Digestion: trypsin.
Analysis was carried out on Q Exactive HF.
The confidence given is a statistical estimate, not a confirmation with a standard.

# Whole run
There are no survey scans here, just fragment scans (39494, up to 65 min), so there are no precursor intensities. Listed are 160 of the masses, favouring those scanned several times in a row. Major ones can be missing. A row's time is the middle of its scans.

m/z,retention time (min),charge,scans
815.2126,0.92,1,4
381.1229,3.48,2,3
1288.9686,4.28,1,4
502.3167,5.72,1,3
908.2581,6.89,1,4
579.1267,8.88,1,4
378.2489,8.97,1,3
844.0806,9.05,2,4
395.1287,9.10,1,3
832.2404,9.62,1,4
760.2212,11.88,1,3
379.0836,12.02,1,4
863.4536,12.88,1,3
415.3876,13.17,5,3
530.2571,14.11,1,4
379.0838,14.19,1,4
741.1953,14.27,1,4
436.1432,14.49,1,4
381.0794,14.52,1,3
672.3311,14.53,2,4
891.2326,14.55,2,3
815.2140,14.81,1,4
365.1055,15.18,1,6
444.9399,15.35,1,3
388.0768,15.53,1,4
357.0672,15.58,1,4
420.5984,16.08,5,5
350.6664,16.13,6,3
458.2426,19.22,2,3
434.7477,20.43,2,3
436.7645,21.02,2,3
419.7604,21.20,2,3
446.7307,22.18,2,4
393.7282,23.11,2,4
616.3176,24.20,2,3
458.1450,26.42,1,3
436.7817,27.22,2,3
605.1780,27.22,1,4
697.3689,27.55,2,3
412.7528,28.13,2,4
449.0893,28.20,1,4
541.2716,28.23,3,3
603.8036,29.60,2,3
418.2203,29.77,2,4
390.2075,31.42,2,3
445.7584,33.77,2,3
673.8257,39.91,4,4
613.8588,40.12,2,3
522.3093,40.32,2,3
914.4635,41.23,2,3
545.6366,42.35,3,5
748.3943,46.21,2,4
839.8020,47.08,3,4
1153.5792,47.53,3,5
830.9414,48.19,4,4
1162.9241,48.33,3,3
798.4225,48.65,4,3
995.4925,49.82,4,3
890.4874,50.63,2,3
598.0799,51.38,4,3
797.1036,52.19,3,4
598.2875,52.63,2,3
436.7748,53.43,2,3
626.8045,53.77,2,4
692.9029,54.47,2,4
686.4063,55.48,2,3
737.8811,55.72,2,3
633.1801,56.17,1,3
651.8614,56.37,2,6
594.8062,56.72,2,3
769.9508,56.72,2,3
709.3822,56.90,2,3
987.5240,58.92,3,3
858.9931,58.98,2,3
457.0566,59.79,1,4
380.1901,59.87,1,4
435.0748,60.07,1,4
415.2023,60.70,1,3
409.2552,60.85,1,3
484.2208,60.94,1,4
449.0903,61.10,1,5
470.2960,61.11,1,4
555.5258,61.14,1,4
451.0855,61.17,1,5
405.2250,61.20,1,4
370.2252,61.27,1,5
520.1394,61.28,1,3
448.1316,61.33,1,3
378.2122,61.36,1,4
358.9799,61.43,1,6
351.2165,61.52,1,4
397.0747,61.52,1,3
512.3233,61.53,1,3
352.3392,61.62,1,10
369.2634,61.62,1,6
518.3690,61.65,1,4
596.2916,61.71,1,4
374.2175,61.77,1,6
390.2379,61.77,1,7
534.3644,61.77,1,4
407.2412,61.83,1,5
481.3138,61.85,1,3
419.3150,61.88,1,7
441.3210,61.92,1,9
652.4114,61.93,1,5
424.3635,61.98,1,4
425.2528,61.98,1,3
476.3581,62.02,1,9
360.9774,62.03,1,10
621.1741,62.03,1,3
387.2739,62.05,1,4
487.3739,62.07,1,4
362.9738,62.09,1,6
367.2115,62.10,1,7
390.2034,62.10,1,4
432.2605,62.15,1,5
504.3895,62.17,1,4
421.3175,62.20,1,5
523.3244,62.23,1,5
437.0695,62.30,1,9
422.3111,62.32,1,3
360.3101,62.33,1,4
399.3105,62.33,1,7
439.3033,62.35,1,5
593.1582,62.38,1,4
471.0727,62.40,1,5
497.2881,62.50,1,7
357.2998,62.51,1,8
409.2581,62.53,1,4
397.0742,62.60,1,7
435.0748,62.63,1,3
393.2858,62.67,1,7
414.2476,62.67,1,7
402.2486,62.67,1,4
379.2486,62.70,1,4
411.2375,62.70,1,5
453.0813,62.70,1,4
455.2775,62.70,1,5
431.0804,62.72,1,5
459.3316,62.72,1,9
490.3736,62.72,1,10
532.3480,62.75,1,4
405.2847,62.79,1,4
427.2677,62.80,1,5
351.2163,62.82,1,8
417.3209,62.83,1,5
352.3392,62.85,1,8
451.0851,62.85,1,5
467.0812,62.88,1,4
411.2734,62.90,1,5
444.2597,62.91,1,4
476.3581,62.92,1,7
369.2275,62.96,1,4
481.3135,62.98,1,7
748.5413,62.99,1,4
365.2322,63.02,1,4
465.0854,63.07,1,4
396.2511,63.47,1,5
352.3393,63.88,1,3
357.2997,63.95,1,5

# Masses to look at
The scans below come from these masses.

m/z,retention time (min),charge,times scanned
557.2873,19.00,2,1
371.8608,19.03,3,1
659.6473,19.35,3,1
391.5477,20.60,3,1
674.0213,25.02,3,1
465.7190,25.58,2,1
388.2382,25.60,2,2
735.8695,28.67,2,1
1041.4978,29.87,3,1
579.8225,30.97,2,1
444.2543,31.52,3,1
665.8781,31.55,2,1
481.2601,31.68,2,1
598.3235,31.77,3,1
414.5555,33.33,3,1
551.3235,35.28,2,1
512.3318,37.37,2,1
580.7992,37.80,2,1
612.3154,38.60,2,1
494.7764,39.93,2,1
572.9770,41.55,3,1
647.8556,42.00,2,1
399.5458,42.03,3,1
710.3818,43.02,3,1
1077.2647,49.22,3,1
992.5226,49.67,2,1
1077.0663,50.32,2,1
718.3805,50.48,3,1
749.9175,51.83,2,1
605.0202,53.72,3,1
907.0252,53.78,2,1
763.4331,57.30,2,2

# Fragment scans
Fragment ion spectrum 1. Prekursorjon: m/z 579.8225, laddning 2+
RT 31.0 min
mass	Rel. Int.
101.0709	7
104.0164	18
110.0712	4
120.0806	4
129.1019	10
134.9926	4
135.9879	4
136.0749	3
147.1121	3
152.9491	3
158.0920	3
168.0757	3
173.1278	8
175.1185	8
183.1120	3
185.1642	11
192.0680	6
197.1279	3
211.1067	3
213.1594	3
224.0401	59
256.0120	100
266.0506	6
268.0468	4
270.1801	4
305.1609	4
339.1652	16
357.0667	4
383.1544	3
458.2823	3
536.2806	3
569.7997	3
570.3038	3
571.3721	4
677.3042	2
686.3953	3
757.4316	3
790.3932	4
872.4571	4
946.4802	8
Ions assigned:
147.1121 y1 +K
677.3042 y6
790.3932 y7 +I
946.4802 y9 +GV
213.1594 b2 +VI
270.1801 b3 +G
129.1019 y1-H2O
185.1642 a2
ID: VIGVINDSVDK [good]

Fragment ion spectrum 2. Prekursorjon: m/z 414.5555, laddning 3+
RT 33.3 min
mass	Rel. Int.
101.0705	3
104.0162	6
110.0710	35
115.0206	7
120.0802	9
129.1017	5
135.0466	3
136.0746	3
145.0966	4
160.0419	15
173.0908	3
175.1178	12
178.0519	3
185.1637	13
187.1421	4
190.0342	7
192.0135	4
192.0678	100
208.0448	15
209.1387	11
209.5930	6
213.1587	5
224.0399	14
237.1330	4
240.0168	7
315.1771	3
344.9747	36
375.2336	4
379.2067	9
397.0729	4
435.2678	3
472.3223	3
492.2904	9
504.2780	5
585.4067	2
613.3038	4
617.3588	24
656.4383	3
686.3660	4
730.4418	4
Ions assigned:
175.1178 y1 +R
379.2067 y3 +FG
492.2904 y4 +L
315.1771 y5++ +H
686.3660 y6 +G
237.1330 b2 +HV
613.3038 b6
209.1387 a2
110.0710 immonium H
120.0802 immonium F
ID: HVATFGHLFGR [firm]

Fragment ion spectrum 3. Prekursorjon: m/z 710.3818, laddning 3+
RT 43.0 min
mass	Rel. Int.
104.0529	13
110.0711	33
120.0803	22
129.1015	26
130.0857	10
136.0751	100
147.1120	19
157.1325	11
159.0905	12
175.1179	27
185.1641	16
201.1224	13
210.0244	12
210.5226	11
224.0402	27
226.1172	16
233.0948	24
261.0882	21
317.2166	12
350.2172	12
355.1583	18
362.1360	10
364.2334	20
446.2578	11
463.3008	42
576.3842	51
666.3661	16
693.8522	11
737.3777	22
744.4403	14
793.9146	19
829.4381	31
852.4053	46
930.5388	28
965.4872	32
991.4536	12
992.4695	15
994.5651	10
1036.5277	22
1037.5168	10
Ions assigned:
147.1120 y1 +K
317.2166 y3 +GI
446.2578 y4 +E
737.3777 y6 +YQ
852.4053 y7 +D
965.4872 y8 +I
1036.5277 y9 +A
364.2334 b3 +ILH
463.3008 b4 +V
576.3842 b5 +I
930.5388 b8 +PQE
129.1015 y1-H2O
130.0857 y1-NH3
226.1172 internal-PQ
350.2172 internal-LHV
355.1583 internal-PQE
110.0711 immonium H
136.0751 immonium Y
ID: ILHVIPQEYAIDYQEGIK [firm]

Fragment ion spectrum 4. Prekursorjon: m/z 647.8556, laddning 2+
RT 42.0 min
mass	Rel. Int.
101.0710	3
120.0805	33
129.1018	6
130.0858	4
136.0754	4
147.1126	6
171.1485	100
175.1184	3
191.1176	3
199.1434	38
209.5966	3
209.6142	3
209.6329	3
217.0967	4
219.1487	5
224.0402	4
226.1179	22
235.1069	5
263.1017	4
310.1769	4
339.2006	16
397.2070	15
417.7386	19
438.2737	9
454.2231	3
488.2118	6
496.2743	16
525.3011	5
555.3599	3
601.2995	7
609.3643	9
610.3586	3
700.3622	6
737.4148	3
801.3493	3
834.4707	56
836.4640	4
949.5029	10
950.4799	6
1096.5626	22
Ions assigned:
147.1126 y1 +K
310.1769 y2 +Y
397.2070 y3 +S
496.2743 y4 +V
609.3643 y5 +I
737.4148 y6 +Q
834.4707 y7 +P
417.7386 y7++
949.5029 y8 +D
1096.5626 y9 +F
199.1434 b2 +VV
129.1018 y1-H2O
130.0858 y1-NH3
171.1485 a2
226.1179 internal-PQ
235.1069 internal-FD-CO
263.1017 internal-FD
339.2006 internal-PQI
488.2118 internal-FDPQ
525.3011 internal-PQIVS
101.0710 immonium Q
120.0805 immonium F
136.0754 immonium Y
ID: VVFDPQIVSYK [firm]

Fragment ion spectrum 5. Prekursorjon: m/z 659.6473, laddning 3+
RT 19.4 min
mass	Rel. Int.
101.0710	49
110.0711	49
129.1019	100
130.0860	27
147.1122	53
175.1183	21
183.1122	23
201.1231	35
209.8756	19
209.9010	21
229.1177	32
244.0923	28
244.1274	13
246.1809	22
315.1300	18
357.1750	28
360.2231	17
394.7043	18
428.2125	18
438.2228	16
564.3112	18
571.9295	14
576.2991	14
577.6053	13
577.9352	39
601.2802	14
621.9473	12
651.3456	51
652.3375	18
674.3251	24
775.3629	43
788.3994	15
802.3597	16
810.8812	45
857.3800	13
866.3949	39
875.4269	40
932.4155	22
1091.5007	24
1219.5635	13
Ions assigned:
147.1122 y1 +K
246.1809 y2 +V
360.2231 y3 +N
564.3112 y5 +GF
651.3456 y6 +S
788.3994 y7 +H
394.7043 y7++
875.4269 y8 +S
438.2228 y8++
1091.5007 y10 +SE
1219.5635 y11 +Q
775.3629 y14++ +SDK
810.8812 y15++ +A
932.4155 y17++ +DQ
621.9473 y17+++
229.1177 b2 +LD
357.1750 b3 +Q
428.2125 b4 +A
129.1019 y1-H2O
130.0860 y1-NH3
601.2802 y11-H2O++
802.3597 y15-NH3++
857.3800 b16-H2O++
201.1231 a2
244.0923 internal-DQ
244.1274 internal-DK
315.1300 internal-DQA
101.0710 immonium Q
110.0711 immonium H
ID: LDQASDKQSESHSGFNVK [firm]

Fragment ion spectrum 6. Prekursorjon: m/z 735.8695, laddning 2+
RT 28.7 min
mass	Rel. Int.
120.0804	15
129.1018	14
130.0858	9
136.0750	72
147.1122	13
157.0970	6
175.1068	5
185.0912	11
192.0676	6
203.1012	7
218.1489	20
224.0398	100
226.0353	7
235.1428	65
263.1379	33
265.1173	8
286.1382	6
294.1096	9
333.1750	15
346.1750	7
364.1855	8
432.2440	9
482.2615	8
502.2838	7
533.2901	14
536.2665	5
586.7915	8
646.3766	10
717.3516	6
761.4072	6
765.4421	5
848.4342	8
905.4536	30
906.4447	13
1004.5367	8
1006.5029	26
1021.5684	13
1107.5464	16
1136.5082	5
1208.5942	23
Ions assigned:
147.1122 y1 +K
218.1489 y2 +A
333.1750 y3 +D
432.2440 y4 +V
533.2901 y5 +T
646.3766 y6 +L
761.4072 y7 +D
848.4342 y8 +S
905.4536 y9 +G
1006.5029 y10 +T
1107.5464 y11 +T
1208.5942 y12 +T
263.1379 b2 +VY
364.1855 b3 +T
129.1018 y1-H2O
130.0858 y1-NH3
346.1750 b3-H2O
235.1428 a2
175.1068 internal-TT-CO
185.0912 internal-TT-H2O
203.1012 internal-TT
265.1173 internal-YT
286.1382 internal-VDA
136.0750 immonium Y
ID: VYTTTGSDLTVDAK [firm]

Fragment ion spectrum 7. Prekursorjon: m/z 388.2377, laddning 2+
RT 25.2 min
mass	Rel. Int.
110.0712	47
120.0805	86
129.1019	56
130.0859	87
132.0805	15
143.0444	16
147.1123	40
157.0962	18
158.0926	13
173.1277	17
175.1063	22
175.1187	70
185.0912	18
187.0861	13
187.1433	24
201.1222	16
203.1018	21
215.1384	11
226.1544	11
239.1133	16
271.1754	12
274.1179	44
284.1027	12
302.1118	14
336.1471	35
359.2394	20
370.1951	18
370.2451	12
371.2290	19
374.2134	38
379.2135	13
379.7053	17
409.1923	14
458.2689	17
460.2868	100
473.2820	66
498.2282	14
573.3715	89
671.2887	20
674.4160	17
Ions assigned:
175.1187 y1 +R
359.2394 y3 +AL
460.2868 y4 +T
573.3715 y5 +I
674.4160 y6 +T
203.1018 b2 +TT
158.0926 y1-NH3
271.1754 y2-NH3
185.0912 b2-H2O
175.1063 a2
ID: TTITALR [firm]

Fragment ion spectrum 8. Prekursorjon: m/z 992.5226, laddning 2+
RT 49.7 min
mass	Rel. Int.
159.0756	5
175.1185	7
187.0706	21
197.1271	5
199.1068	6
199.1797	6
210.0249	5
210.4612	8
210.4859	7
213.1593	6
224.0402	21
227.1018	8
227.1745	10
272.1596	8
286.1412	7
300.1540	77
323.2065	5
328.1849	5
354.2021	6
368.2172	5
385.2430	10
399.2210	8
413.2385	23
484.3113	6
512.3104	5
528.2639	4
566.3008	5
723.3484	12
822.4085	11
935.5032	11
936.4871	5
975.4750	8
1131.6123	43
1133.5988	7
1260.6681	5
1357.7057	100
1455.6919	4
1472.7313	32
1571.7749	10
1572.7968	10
Ions assigned:
175.1185 y1 +R
723.3484 y5
822.4085 y6 +V
935.5032 y7 +L
1131.6123 y9 +PV
1260.6681 y10 +E
1357.7057 y11 +P
1472.7313 y12 +D
187.0706 b2 +GE
300.1540 b3 +L
413.2385 b4 +L
512.3104 b5 +V
1455.6919 y12-NH3
159.0756 a2
272.1596 a3
385.2430 a4
484.3113 a5
197.1271 internal-PV
199.1068 internal-PE-CO
199.1797 internal-LL-CO
213.1593 internal-LV
227.1018 internal-PE
227.1745 internal-LL
328.1849 internal-LVD
ID: GELLVDPEPVLVQEYQR [firm]

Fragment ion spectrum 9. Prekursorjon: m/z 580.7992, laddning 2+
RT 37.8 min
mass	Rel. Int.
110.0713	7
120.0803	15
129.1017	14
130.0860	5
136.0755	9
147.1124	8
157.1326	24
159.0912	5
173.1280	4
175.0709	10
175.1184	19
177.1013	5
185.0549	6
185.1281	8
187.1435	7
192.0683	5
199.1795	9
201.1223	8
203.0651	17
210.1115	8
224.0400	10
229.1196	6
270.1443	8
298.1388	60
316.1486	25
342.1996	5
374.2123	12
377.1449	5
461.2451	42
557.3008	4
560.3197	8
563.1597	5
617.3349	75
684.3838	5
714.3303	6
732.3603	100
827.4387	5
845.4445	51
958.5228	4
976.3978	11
Ions assigned:
175.1184 y1 +R
374.2123 y4 +GAA
461.2451 y5 +S
617.3349 y7 +GV
732.3603 y8 +D
845.4445 y9 +L
958.5228 y10 +L
203.0651 b2 +DS
316.1486 b3 +L
827.4387 y9-H2O
185.0549 b2-H2O
298.1388 b3-H2O
175.0709 a2
173.1280 internal-SL-CO
201.1223 internal-SL
229.1196 internal-LD
342.1996 internal-LLD
ID: DSLLDGVSGAAR [firm]

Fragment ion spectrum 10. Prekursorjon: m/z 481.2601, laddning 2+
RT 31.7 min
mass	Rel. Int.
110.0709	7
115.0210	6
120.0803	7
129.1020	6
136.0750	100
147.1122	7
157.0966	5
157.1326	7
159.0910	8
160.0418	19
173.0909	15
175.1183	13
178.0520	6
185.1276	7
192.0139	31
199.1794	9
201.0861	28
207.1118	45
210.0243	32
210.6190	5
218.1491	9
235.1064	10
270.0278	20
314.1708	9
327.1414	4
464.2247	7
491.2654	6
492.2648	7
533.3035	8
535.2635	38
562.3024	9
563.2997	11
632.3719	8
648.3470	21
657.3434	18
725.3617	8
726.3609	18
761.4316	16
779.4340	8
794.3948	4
Ions assigned:
175.1183 y1 +R
464.2247 y4 +SAM
535.2635 y5 +A
648.3470 y6 +I
761.4316 y7 +L
201.0861 b2 +AE
314.1708 b3 +L
173.0909 a2
ID: AELIASAMR [firm]

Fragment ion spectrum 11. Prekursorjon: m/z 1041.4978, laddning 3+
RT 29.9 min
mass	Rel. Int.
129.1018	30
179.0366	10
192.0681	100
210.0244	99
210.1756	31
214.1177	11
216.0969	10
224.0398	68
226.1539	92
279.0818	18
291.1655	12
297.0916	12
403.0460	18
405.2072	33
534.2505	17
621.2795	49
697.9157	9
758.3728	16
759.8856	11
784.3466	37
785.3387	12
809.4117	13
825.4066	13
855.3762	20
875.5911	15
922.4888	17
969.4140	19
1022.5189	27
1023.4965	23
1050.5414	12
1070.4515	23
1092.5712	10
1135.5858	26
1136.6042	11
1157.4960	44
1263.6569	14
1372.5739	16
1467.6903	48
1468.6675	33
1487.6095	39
Ions assigned:
291.1655 y3 +SGK
405.2072 y4 +N
534.2505 y5 +E
621.2795 y6 +S
784.3466 y7 +Y
855.3762 y8 +A
969.4140 y9 +N
1070.4515 y10 +T
1157.4960 y11 +S
1372.5739 y13 +SQ
1487.6095 y14 +D
214.1177 b3 +GGV
1022.5189 b11
1135.5858 b12 +I
1263.6569 b13 +Q
129.1018 y1-H2O
785.3387 y15-NH3++
759.8856 b16-H2O++
ID: GGVPKPPSSSQIQTATVDSQSTNAYSENSGK [good]

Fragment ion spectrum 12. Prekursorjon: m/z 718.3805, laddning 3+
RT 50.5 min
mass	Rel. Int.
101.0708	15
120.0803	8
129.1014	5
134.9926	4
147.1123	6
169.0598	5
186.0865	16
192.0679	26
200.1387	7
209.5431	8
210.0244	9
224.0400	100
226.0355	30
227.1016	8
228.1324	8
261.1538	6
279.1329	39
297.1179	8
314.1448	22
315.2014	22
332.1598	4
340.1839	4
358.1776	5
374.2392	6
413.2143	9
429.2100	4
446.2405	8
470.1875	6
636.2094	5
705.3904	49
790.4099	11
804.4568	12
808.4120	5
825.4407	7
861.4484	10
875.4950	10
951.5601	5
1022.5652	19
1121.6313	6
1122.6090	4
Ions assigned:
147.1123 y1 +K
315.2014 y3 +PA
446.2405 y4 +M
790.4099 y8
861.4484 y9 +A
825.4407 b8
129.1014 y1-H2O
200.1387 y2-H2O
808.4120 b8-NH3
101.0708 a2
ID: AGLNEINLPELQAGSSIMPAK [good]

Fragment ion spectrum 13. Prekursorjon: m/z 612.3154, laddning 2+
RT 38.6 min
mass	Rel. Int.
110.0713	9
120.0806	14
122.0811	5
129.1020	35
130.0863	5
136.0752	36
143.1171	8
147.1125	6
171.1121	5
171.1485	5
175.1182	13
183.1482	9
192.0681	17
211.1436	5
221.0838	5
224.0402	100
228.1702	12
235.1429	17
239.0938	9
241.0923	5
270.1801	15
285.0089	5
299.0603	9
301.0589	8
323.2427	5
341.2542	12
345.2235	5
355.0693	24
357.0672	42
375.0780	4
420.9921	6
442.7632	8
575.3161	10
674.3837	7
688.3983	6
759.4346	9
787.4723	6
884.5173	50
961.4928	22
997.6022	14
Ions assigned:
175.1182 y1 +R
575.3161 y5
688.3983 y6 +L
759.4346 y7 +A
961.4928 y9 +SD
235.1429 a2
136.0752 immonium Y
ID: VYSDALGELTR [tentative]; else VYSDALGEITR [tentative]

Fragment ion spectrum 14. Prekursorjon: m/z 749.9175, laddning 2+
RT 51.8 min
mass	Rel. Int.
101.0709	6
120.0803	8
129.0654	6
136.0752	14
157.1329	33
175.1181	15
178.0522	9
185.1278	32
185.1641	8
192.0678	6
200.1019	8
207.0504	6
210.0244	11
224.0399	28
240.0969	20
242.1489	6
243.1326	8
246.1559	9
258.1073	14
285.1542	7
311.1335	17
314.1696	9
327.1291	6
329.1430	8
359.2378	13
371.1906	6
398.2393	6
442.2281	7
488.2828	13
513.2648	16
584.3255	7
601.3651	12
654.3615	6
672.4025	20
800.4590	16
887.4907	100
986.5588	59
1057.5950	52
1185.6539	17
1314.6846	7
Ions assigned:
175.1181 y1 +R
246.1559 y2 +A
359.2378 y3 +L
488.2828 y4 +E
601.3651 y5 +L
672.4025 y6 +A
800.4590 y7 +Q
887.4907 y8 +S
986.5588 y9 +V
1057.5950 y10 +A
1185.6539 y11 +Q
1314.6846 y12 +E
185.1278 b2 +AL
314.1696 b3 +E
442.2281 b4 +Q
513.2648 b5 +A
584.3255 y11-H2O++
157.1329 a2
200.1019 internal-QA
240.0969 internal-EQ-H2O
243.1326 internal-LE
258.1073 internal-EQ
311.1335 internal-EQA-H2O
329.1430 internal-EQA
371.1906 internal-LEQ
101.0709 immonium Q
ID: ALEQAVSQALELAR [firm]

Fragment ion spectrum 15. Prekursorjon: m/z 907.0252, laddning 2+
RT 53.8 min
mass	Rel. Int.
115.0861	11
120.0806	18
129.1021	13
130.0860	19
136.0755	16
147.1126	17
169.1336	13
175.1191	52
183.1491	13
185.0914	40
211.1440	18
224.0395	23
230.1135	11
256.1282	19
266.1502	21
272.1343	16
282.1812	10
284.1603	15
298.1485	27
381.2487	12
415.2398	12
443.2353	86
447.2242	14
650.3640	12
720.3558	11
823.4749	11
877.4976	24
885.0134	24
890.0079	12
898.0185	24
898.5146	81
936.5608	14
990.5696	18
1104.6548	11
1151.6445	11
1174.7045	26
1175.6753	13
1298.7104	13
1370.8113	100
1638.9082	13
Ions assigned:
175.1191 y1 +R
877.4976 y7
990.5696 y8 +L
1174.7045 y10 +AL
1370.8113 y12 +PV
230.1135 b3 +GAT
443.2353 b5 +GR
823.4749 b9
936.5608 b10 +L
1151.6445 b12 +SQ
1298.7104 b13 +F
1638.9082 b16 +LLN
272.1343 y2-NH3
415.2398 a5
898.0185 prec-H2O++
898.5146 prec-NH3++
381.2487 internal-PVAL
120.0806 immonium F
ID: GATGRPVALLSQFLLNR [firm]

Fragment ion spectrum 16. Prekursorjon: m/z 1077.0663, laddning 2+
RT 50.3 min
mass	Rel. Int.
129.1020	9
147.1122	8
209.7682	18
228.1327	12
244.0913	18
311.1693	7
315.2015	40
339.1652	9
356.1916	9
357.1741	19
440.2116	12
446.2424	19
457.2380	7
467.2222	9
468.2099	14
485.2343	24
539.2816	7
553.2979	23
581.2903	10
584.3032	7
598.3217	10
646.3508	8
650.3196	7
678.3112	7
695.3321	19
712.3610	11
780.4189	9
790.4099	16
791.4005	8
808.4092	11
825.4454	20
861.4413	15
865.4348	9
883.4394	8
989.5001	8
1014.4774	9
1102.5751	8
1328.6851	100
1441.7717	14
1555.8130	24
Same neutral mass as scan 12, at another charge and at about the same time. The peaks in common include scan 12's b8, y1, y3, y4, y8 and y9.
Ions assigned:
147.1122 y1 +K
315.2015 y3 +PA
446.2424 y4 +M
646.3508 y6 +SI
790.4099 y8 +GS
861.4413 y9 +A
989.5001 y10 +Q
1328.6851 y13 +PEL
1441.7717 y14 +L
1555.8130 y15 +N
356.1916 b4
485.2343 b5 +E
598.3217 b6 +I
712.3610 b7 +N
825.4454 b8 +L
129.1020 y1-H2O
339.1652 b4-NH3
467.2222 b5-H2O
468.2099 b5-NH3
581.2903 b6-NH3
695.3321 b7-NH3
808.4092 b8-NH3
457.2380 a5
228.1327 internal-LN
244.0913 internal-NE
357.1741 internal-LNE
539.2816 internal-PELQA
ID: AGLNEINLPELQAGSSIMPAK [firm]

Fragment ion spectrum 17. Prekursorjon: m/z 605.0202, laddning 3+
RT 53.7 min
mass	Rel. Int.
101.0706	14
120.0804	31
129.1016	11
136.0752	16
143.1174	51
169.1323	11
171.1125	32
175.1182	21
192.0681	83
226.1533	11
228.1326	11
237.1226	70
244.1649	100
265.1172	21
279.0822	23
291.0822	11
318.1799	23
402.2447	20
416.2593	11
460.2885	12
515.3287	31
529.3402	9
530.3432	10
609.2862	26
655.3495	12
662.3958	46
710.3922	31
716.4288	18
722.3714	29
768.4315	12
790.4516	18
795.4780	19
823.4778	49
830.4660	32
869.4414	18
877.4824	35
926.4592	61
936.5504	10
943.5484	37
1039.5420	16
The same neutral mass as scan 15, in a different charge state and at about the same time. Recurring here: scan 15's b9, b10, y1 and y7.
Ions assigned:
175.1182 y1 +R
402.2447 y3 +LN
515.3287 y4 +L
662.3958 y5 +F
790.4516 y6 +Q
877.4824 y7 +S
710.3922 b8
823.4778 b9 +L
936.5504 b10 +L
101.0706 a2
795.4780 a9
120.0804 immonium F
ID: GATGRPVALLSQFLLNR [firm]

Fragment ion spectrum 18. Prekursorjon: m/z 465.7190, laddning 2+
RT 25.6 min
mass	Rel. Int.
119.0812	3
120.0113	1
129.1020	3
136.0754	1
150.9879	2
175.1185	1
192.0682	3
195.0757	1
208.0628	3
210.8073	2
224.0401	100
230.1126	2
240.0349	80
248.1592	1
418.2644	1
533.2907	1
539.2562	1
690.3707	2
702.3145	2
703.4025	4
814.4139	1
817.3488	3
Ions assigned:
175.1185 y1 +R
539.2562 y4 +NSY
702.3145 y5 +Y
817.3488 y6 +D
136.0754 immonium Y
ID: IDYNSYR [good]

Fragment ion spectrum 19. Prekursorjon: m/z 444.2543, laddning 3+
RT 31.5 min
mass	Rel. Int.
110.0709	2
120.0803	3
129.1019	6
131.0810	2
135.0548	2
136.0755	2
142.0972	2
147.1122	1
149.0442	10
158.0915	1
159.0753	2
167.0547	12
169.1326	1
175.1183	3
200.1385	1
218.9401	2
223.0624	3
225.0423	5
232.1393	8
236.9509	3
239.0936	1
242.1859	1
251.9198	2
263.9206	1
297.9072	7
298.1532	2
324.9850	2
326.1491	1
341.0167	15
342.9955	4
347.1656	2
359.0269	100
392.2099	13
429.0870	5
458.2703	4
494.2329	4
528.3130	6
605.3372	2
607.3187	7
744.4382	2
Ions assigned:
175.1183 y1 +R
232.1393 y2 +G
347.1656 y3 +D
494.2329 y4 +F
607.3187 y5 +I
159.0753 b2 +SA
528.3130 b5 +LKQ
158.0915 y1-NH3
131.0810 a2
120.0803 immonium F
ID: SALKQPVIFDGR [firm]

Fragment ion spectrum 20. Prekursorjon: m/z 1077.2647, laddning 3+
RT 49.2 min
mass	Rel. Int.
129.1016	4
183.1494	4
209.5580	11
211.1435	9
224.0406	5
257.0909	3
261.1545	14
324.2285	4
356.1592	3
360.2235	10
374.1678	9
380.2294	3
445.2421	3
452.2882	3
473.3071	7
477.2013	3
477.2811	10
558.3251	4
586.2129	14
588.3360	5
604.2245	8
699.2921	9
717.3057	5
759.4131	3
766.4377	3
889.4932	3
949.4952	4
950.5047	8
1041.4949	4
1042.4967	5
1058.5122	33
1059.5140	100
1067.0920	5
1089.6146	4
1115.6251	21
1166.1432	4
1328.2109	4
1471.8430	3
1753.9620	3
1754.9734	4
Ions assigned:
889.4932 y9
1089.6146 y11 +TV
1753.9620 y18
1067.0920 y22++
1115.6251 y23++ +P
1166.1432 y24++ +T
445.2421 b4
558.3251 b5 +I
129.1016 y1-H2O
1328.2109 y28-NH3++
1754.9734 y18 13C
ID: YAPLIQGGVTPPPGKPNAPTALTVAELGATSLK [good]

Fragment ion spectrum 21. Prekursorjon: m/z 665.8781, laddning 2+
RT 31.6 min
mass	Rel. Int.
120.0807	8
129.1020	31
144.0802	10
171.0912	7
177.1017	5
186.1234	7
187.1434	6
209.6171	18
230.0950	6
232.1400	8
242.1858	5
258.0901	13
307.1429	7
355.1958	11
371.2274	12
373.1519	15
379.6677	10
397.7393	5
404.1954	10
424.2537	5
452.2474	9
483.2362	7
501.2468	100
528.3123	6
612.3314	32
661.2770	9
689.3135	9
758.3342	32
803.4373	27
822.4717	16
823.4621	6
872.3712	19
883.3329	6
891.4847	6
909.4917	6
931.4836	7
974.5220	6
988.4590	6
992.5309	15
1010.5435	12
Ions assigned:
232.1400 y2 +GR
803.4373 y7
931.4836 y8 +Q
528.3123 b5
120.0807 immonium F
ID: SALKQPVIFDGR [good]

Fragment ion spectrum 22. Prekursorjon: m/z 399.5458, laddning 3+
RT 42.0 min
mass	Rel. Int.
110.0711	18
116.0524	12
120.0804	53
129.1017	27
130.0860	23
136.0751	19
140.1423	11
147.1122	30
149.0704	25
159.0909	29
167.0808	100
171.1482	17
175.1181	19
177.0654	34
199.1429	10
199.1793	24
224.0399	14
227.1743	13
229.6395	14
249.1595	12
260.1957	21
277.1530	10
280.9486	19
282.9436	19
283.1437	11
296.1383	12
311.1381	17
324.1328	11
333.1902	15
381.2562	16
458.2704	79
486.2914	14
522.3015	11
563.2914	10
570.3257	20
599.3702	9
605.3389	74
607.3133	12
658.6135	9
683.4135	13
Ions assigned:
147.1122 y1 +K
333.1902 y2 +W
563.2914 y9++
283.1437 b6++
129.1017 y1-H2O
130.0860 y1-NH3
110.0711 immonium H
159.0909 immonium W
ID: AGGEHLLWWK [good]

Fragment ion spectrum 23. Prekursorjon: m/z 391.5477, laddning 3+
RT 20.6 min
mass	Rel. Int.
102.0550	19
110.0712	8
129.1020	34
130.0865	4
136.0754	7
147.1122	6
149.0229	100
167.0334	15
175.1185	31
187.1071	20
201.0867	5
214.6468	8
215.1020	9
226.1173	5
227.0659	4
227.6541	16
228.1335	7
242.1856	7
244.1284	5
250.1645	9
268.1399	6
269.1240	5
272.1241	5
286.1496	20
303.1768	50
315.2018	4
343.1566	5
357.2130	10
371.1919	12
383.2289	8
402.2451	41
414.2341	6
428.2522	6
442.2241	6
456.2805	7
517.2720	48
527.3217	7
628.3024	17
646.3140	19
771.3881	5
Ions assigned:
175.1185 y1 +R
303.1768 y2 +Q
402.2451 y3 +V
517.2720 y4 +D
646.3140 y5 +E
242.1856 b2 +LK
357.2130 b3 +D
456.2805 b4 +V
527.3217 b5 +A
771.3881 b7 +ED
286.1496 y2-NH3
628.3024 y5-H2O
187.1071 internal-DV-CO
201.0867 internal-AE
215.1020 internal-DV
228.1335 internal-VQ
244.1284 internal-KD
414.2341 internal-KDVA
102.0550 immonium E
ID: LKDVAEDVQR [firm]

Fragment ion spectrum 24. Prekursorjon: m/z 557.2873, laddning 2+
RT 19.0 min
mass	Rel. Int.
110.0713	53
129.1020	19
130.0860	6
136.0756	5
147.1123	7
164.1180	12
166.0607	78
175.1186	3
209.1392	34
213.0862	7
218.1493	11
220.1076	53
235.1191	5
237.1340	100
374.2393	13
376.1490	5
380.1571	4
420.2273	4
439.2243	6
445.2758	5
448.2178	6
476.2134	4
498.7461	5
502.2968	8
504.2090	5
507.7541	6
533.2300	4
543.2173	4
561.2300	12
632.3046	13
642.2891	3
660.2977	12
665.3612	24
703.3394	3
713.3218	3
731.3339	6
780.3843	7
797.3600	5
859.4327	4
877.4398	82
Ions assigned:
147.1123 y1 +K
218.1493 y2 +A
374.2393 y4 +GV
445.2758 y5 +A
502.2968 y6 +G
665.3612 y7 +Y
780.3843 y8 +D
877.4398 y9 +P
439.2243 y9++
507.7541 y10++ +H
237.1340 b2 +VH
797.3600 b8
129.1020 y1-H2O
130.0860 y1-NH3
859.4327 y9-H2O
498.7461 y10-H2O++
209.1392 a2
213.0862 internal-PD
235.1191 internal-HP
376.1490 internal-PDY
504.2090 internal-PDYGA
561.2300 internal-PDYGAG
110.0713 immonium H
136.0756 immonium Y
ID: VHPDYGAGVAK [firm]

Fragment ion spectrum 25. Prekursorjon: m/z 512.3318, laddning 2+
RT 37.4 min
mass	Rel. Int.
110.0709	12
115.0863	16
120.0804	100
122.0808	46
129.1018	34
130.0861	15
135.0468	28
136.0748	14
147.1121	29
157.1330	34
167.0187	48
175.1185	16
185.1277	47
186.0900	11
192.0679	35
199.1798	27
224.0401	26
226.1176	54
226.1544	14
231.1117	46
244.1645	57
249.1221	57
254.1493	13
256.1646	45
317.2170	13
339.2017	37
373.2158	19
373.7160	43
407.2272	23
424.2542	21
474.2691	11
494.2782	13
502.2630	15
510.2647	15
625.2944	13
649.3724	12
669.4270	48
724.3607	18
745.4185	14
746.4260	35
Ions assigned:
147.1121 y1 +K
317.2170 y3 +AV
669.4270 y7
185.1277 b2 +AL
256.1646 b3 +A
129.1018 y1-H2O
130.0861 y1-NH3
157.1330 a2
ID: ALAVPGVVAVK [firm]

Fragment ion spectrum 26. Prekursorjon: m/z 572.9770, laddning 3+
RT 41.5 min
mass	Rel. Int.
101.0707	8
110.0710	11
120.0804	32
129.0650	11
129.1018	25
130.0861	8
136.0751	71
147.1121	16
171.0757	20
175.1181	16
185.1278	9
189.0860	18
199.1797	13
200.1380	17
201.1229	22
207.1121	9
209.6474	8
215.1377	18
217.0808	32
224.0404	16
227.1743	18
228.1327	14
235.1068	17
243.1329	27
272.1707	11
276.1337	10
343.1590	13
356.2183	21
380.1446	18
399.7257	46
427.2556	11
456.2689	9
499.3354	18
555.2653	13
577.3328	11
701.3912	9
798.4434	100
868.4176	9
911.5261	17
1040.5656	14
Ions assigned:
175.1181 y1 +R
272.1707 y2 +P
499.3354 y4 +KV
701.3912 y6 +SD
798.4434 y7 +P
399.7257 y7++
911.5261 y8 +I
456.2689 y8++
1040.5656 y9 +E
577.3328 y10++ +L
217.0808 b2 +TD
380.1446 b3 +Y
189.0860 a2
185.1278 internal-AL
199.1797 internal-LL-CO
207.1121 internal-YA-CO
215.1377 internal-LE-CO
227.1743 internal-LL
235.1068 internal-YA
243.1329 internal-LE
356.2183 internal-LLE
427.2556 internal-ALLE
136.0751 immonium Y
ID: TDYALLEIPSDKVPR [firm]

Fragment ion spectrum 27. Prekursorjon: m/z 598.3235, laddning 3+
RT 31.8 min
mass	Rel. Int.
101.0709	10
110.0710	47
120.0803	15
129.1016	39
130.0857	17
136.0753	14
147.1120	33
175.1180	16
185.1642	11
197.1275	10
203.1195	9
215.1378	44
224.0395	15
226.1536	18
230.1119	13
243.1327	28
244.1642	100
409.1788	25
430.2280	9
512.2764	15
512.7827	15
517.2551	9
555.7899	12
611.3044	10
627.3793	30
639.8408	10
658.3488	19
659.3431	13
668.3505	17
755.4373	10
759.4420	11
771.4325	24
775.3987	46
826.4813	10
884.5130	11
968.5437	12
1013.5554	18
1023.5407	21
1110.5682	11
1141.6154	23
Ions assigned:
147.1120 y1 +K
244.1642 y2 +P
658.3488 b6
771.4325 b7 +L
884.5130 b8 +L
1013.5554 b9 +E
1141.6154 b10 +Q
639.8408 b11++ +H
668.3505 b12++ +G
775.3987 b14++ +VD
129.1016 y1-H2O
130.0857 y1-NH3
226.1536 y2-H2O
659.3431 b12-H2O++
197.1275 internal-TL-H2O
215.1378 internal-TL
243.1327 internal-LE
409.1788 internal-HGVD
101.0709 immonium Q
110.0710 immonium H
ID: SRETLALLEQHGVDPK [firm]

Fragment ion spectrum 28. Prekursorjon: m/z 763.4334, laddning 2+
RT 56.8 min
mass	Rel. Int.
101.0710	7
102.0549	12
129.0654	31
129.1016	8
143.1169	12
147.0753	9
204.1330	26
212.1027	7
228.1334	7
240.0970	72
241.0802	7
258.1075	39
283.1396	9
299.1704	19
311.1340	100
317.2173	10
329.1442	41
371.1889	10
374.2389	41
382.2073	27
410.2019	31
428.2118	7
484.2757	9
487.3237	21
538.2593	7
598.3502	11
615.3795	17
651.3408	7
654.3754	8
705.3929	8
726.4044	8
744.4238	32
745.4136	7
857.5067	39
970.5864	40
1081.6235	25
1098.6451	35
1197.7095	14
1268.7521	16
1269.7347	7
Ions assigned:
204.1330 y2 +GK
317.2173 y3 +L
374.2389 y4 +G
487.3237 y5 +L
615.3795 y6 +Q
744.4238 y7 +E
857.5067 y8 +L
970.5864 y9 +L
1098.6451 y10 +Q
1197.7095 y11 +V
1268.7521 y12 +A
258.1075 b2 +EQ
329.1442 b3 +A
428.2118 b4 +V
129.1016 y1-H2O
598.3502 y6-NH3
726.4044 y7-H2O
1081.6235 y10-NH3
240.0970 b2-H2O
241.0802 b2-NH3
311.1340 b3-H2O
410.2019 b4-H2O
538.2593 b5-H2O
651.3408 b6-H2O
102.0549 a1
228.1334 internal-VQ
299.1704 internal-QAV
371.1889 internal-LEQ
484.2757 internal-QLLE
101.0710 immonium Q
ID: EQAVQLLEQLGLGK [firm]

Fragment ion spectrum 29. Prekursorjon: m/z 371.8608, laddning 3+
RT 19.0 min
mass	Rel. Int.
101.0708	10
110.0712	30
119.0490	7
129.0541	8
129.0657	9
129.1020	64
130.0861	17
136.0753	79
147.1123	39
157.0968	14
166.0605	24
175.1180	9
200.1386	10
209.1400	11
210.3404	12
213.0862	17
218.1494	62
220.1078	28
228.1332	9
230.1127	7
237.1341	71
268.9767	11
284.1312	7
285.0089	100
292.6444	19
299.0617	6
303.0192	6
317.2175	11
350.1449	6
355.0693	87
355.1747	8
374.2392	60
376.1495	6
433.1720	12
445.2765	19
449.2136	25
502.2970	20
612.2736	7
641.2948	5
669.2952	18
Same neutral mass as scan 24, in a different charge state and at about the same time. Shared peaks include scan 24's b2, y1, y2, y4, y5 and y6.
Ions assigned:
147.1123 y1 +K
218.1494 y2 +A
317.2175 y3 +V
374.2392 y4 +G
445.2765 y5 +A
502.2970 y6 +G
237.1341 b2 +VH
449.2136 b4 +PD
612.2736 b5 +Y
669.2952 b6 +G
129.1020 y1-H2O
130.0861 y1-NH3
200.1386 y2-H2O
209.1400 a2
101.0708 internal-GA-CO
129.0657 internal-GA
157.0968 internal-GV
213.0862 internal-PD
228.1332 internal-AGV
350.1449 internal-HPD
376.1495 internal-PDY
433.1720 internal-PDYG
110.0712 immonium H
136.0753 immonium Y
ID: VHPDYGAGVAK [firm]

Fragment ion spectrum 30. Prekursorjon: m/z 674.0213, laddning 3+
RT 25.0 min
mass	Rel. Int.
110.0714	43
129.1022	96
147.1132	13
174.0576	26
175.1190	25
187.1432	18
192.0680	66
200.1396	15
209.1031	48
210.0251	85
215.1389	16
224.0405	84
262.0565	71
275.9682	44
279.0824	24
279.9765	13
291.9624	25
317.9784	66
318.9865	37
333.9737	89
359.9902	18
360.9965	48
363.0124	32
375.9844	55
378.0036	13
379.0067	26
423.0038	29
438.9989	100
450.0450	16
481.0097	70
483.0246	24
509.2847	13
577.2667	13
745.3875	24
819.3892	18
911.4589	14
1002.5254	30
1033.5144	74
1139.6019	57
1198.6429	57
Ions assigned:
175.1190 y1 +R
1002.5254 y8
1198.6429 y10 +PV
745.3875 y13++ +PGH
200.1396 b2 +AK
110.0714 immonium H
ID: AKETTPGHPVTELNEIQR [good]

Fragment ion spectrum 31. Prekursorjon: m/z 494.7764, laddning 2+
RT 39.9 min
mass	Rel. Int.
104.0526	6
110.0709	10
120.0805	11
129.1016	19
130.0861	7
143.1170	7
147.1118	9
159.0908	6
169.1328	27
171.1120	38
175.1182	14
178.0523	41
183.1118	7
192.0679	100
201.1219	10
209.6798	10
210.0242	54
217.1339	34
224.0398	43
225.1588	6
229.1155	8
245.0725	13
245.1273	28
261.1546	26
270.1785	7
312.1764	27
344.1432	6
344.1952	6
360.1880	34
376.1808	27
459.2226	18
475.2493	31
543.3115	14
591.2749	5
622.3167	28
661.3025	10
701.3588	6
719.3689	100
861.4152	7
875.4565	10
Ions assigned:
147.1118 y1 +K
261.1546 y3 +GG
376.1808 y4 +D
475.2493 y5 +V
622.3167 y6 +F
719.3689 y7 +P
360.1880 y7++
875.4565 y9 +GV
171.1120 b2 +IG
270.1785 b3 +V
129.1016 y1-H2O
130.0861 y1-NH3
701.3588 y7-H2O
143.1170 a2
344.1952 internal-VPF
459.2226 internal-PFVD
120.0805 immonium F
ID: IGVPFVDGGK [firm]

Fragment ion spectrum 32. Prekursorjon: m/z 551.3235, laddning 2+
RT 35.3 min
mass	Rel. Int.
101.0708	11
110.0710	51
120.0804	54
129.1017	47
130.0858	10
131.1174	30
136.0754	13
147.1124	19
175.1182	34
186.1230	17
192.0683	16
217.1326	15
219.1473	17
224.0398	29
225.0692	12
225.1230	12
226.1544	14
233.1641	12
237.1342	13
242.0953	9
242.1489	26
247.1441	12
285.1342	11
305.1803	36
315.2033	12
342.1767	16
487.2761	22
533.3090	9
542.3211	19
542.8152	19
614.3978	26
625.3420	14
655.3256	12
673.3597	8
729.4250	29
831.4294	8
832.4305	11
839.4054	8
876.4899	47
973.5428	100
Ions assigned:
175.1182 y1 +R
614.3978 y5
729.4250 y6 +D
876.4899 y7 +F
973.5428 y8 +P
487.2761 y8++
226.1544 b2 +KP
542.3211 prec-H2O++
542.8152 prec-NH3++
120.0804 immonium F
ID: KPFDNLLVR [firm]

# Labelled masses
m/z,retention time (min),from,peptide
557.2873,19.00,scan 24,VHPDYGAGVAK
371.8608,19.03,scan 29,VHPDYGAGVAK
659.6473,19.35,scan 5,LDQASDKQSESHSGFNVK
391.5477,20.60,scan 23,LKDVAEDVQR
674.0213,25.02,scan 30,AKETTPGHPVTELNEIQR
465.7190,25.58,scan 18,IDYNSYR
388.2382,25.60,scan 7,TTITALR
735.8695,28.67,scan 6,VYTTTGSDLTVDAK
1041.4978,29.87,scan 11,GGVPKPPSSSQIQTATVDSQSTNAYSENSGK
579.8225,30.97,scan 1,VIGVINDSVDK
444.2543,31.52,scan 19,SALKQPVIFDGR
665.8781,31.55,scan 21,SALKQPVIFDGR
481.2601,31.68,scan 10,AELIASAMR
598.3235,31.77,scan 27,SRETLALLEQHGVDPK
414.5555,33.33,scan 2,HVATFGHLFGR
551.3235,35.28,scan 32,KPFDNLLVR
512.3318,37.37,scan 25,ALAVPGVVAVK
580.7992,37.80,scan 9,DSLLDGVSGAAR
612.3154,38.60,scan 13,VYSDALGELTR (I or L uncertain)
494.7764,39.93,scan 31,IGVPFVDGGK
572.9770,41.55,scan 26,TDYALLEIPSDKVPR
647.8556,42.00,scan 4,VVFDPQIVSYK
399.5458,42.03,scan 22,AGGEHLLWWK
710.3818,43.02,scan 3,ILHVIPQEYAIDYQEGIK
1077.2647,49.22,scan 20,YAPLIQGGVTPPPGKPNAPTALTVAELGATSLK
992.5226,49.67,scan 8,GELLVDPEPVLVQEYQR
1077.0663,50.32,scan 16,AGLNEINLPELQAGSSIMPAK
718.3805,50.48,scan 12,AGLNEINLPELQAGSSIMPAK
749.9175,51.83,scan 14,ALEQAVSQALELAR
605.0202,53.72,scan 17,GATGRPVALLSQFLLNR
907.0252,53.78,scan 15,GATGRPVALLSQFLLNR
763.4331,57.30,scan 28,EQAVQLLEQLGLGK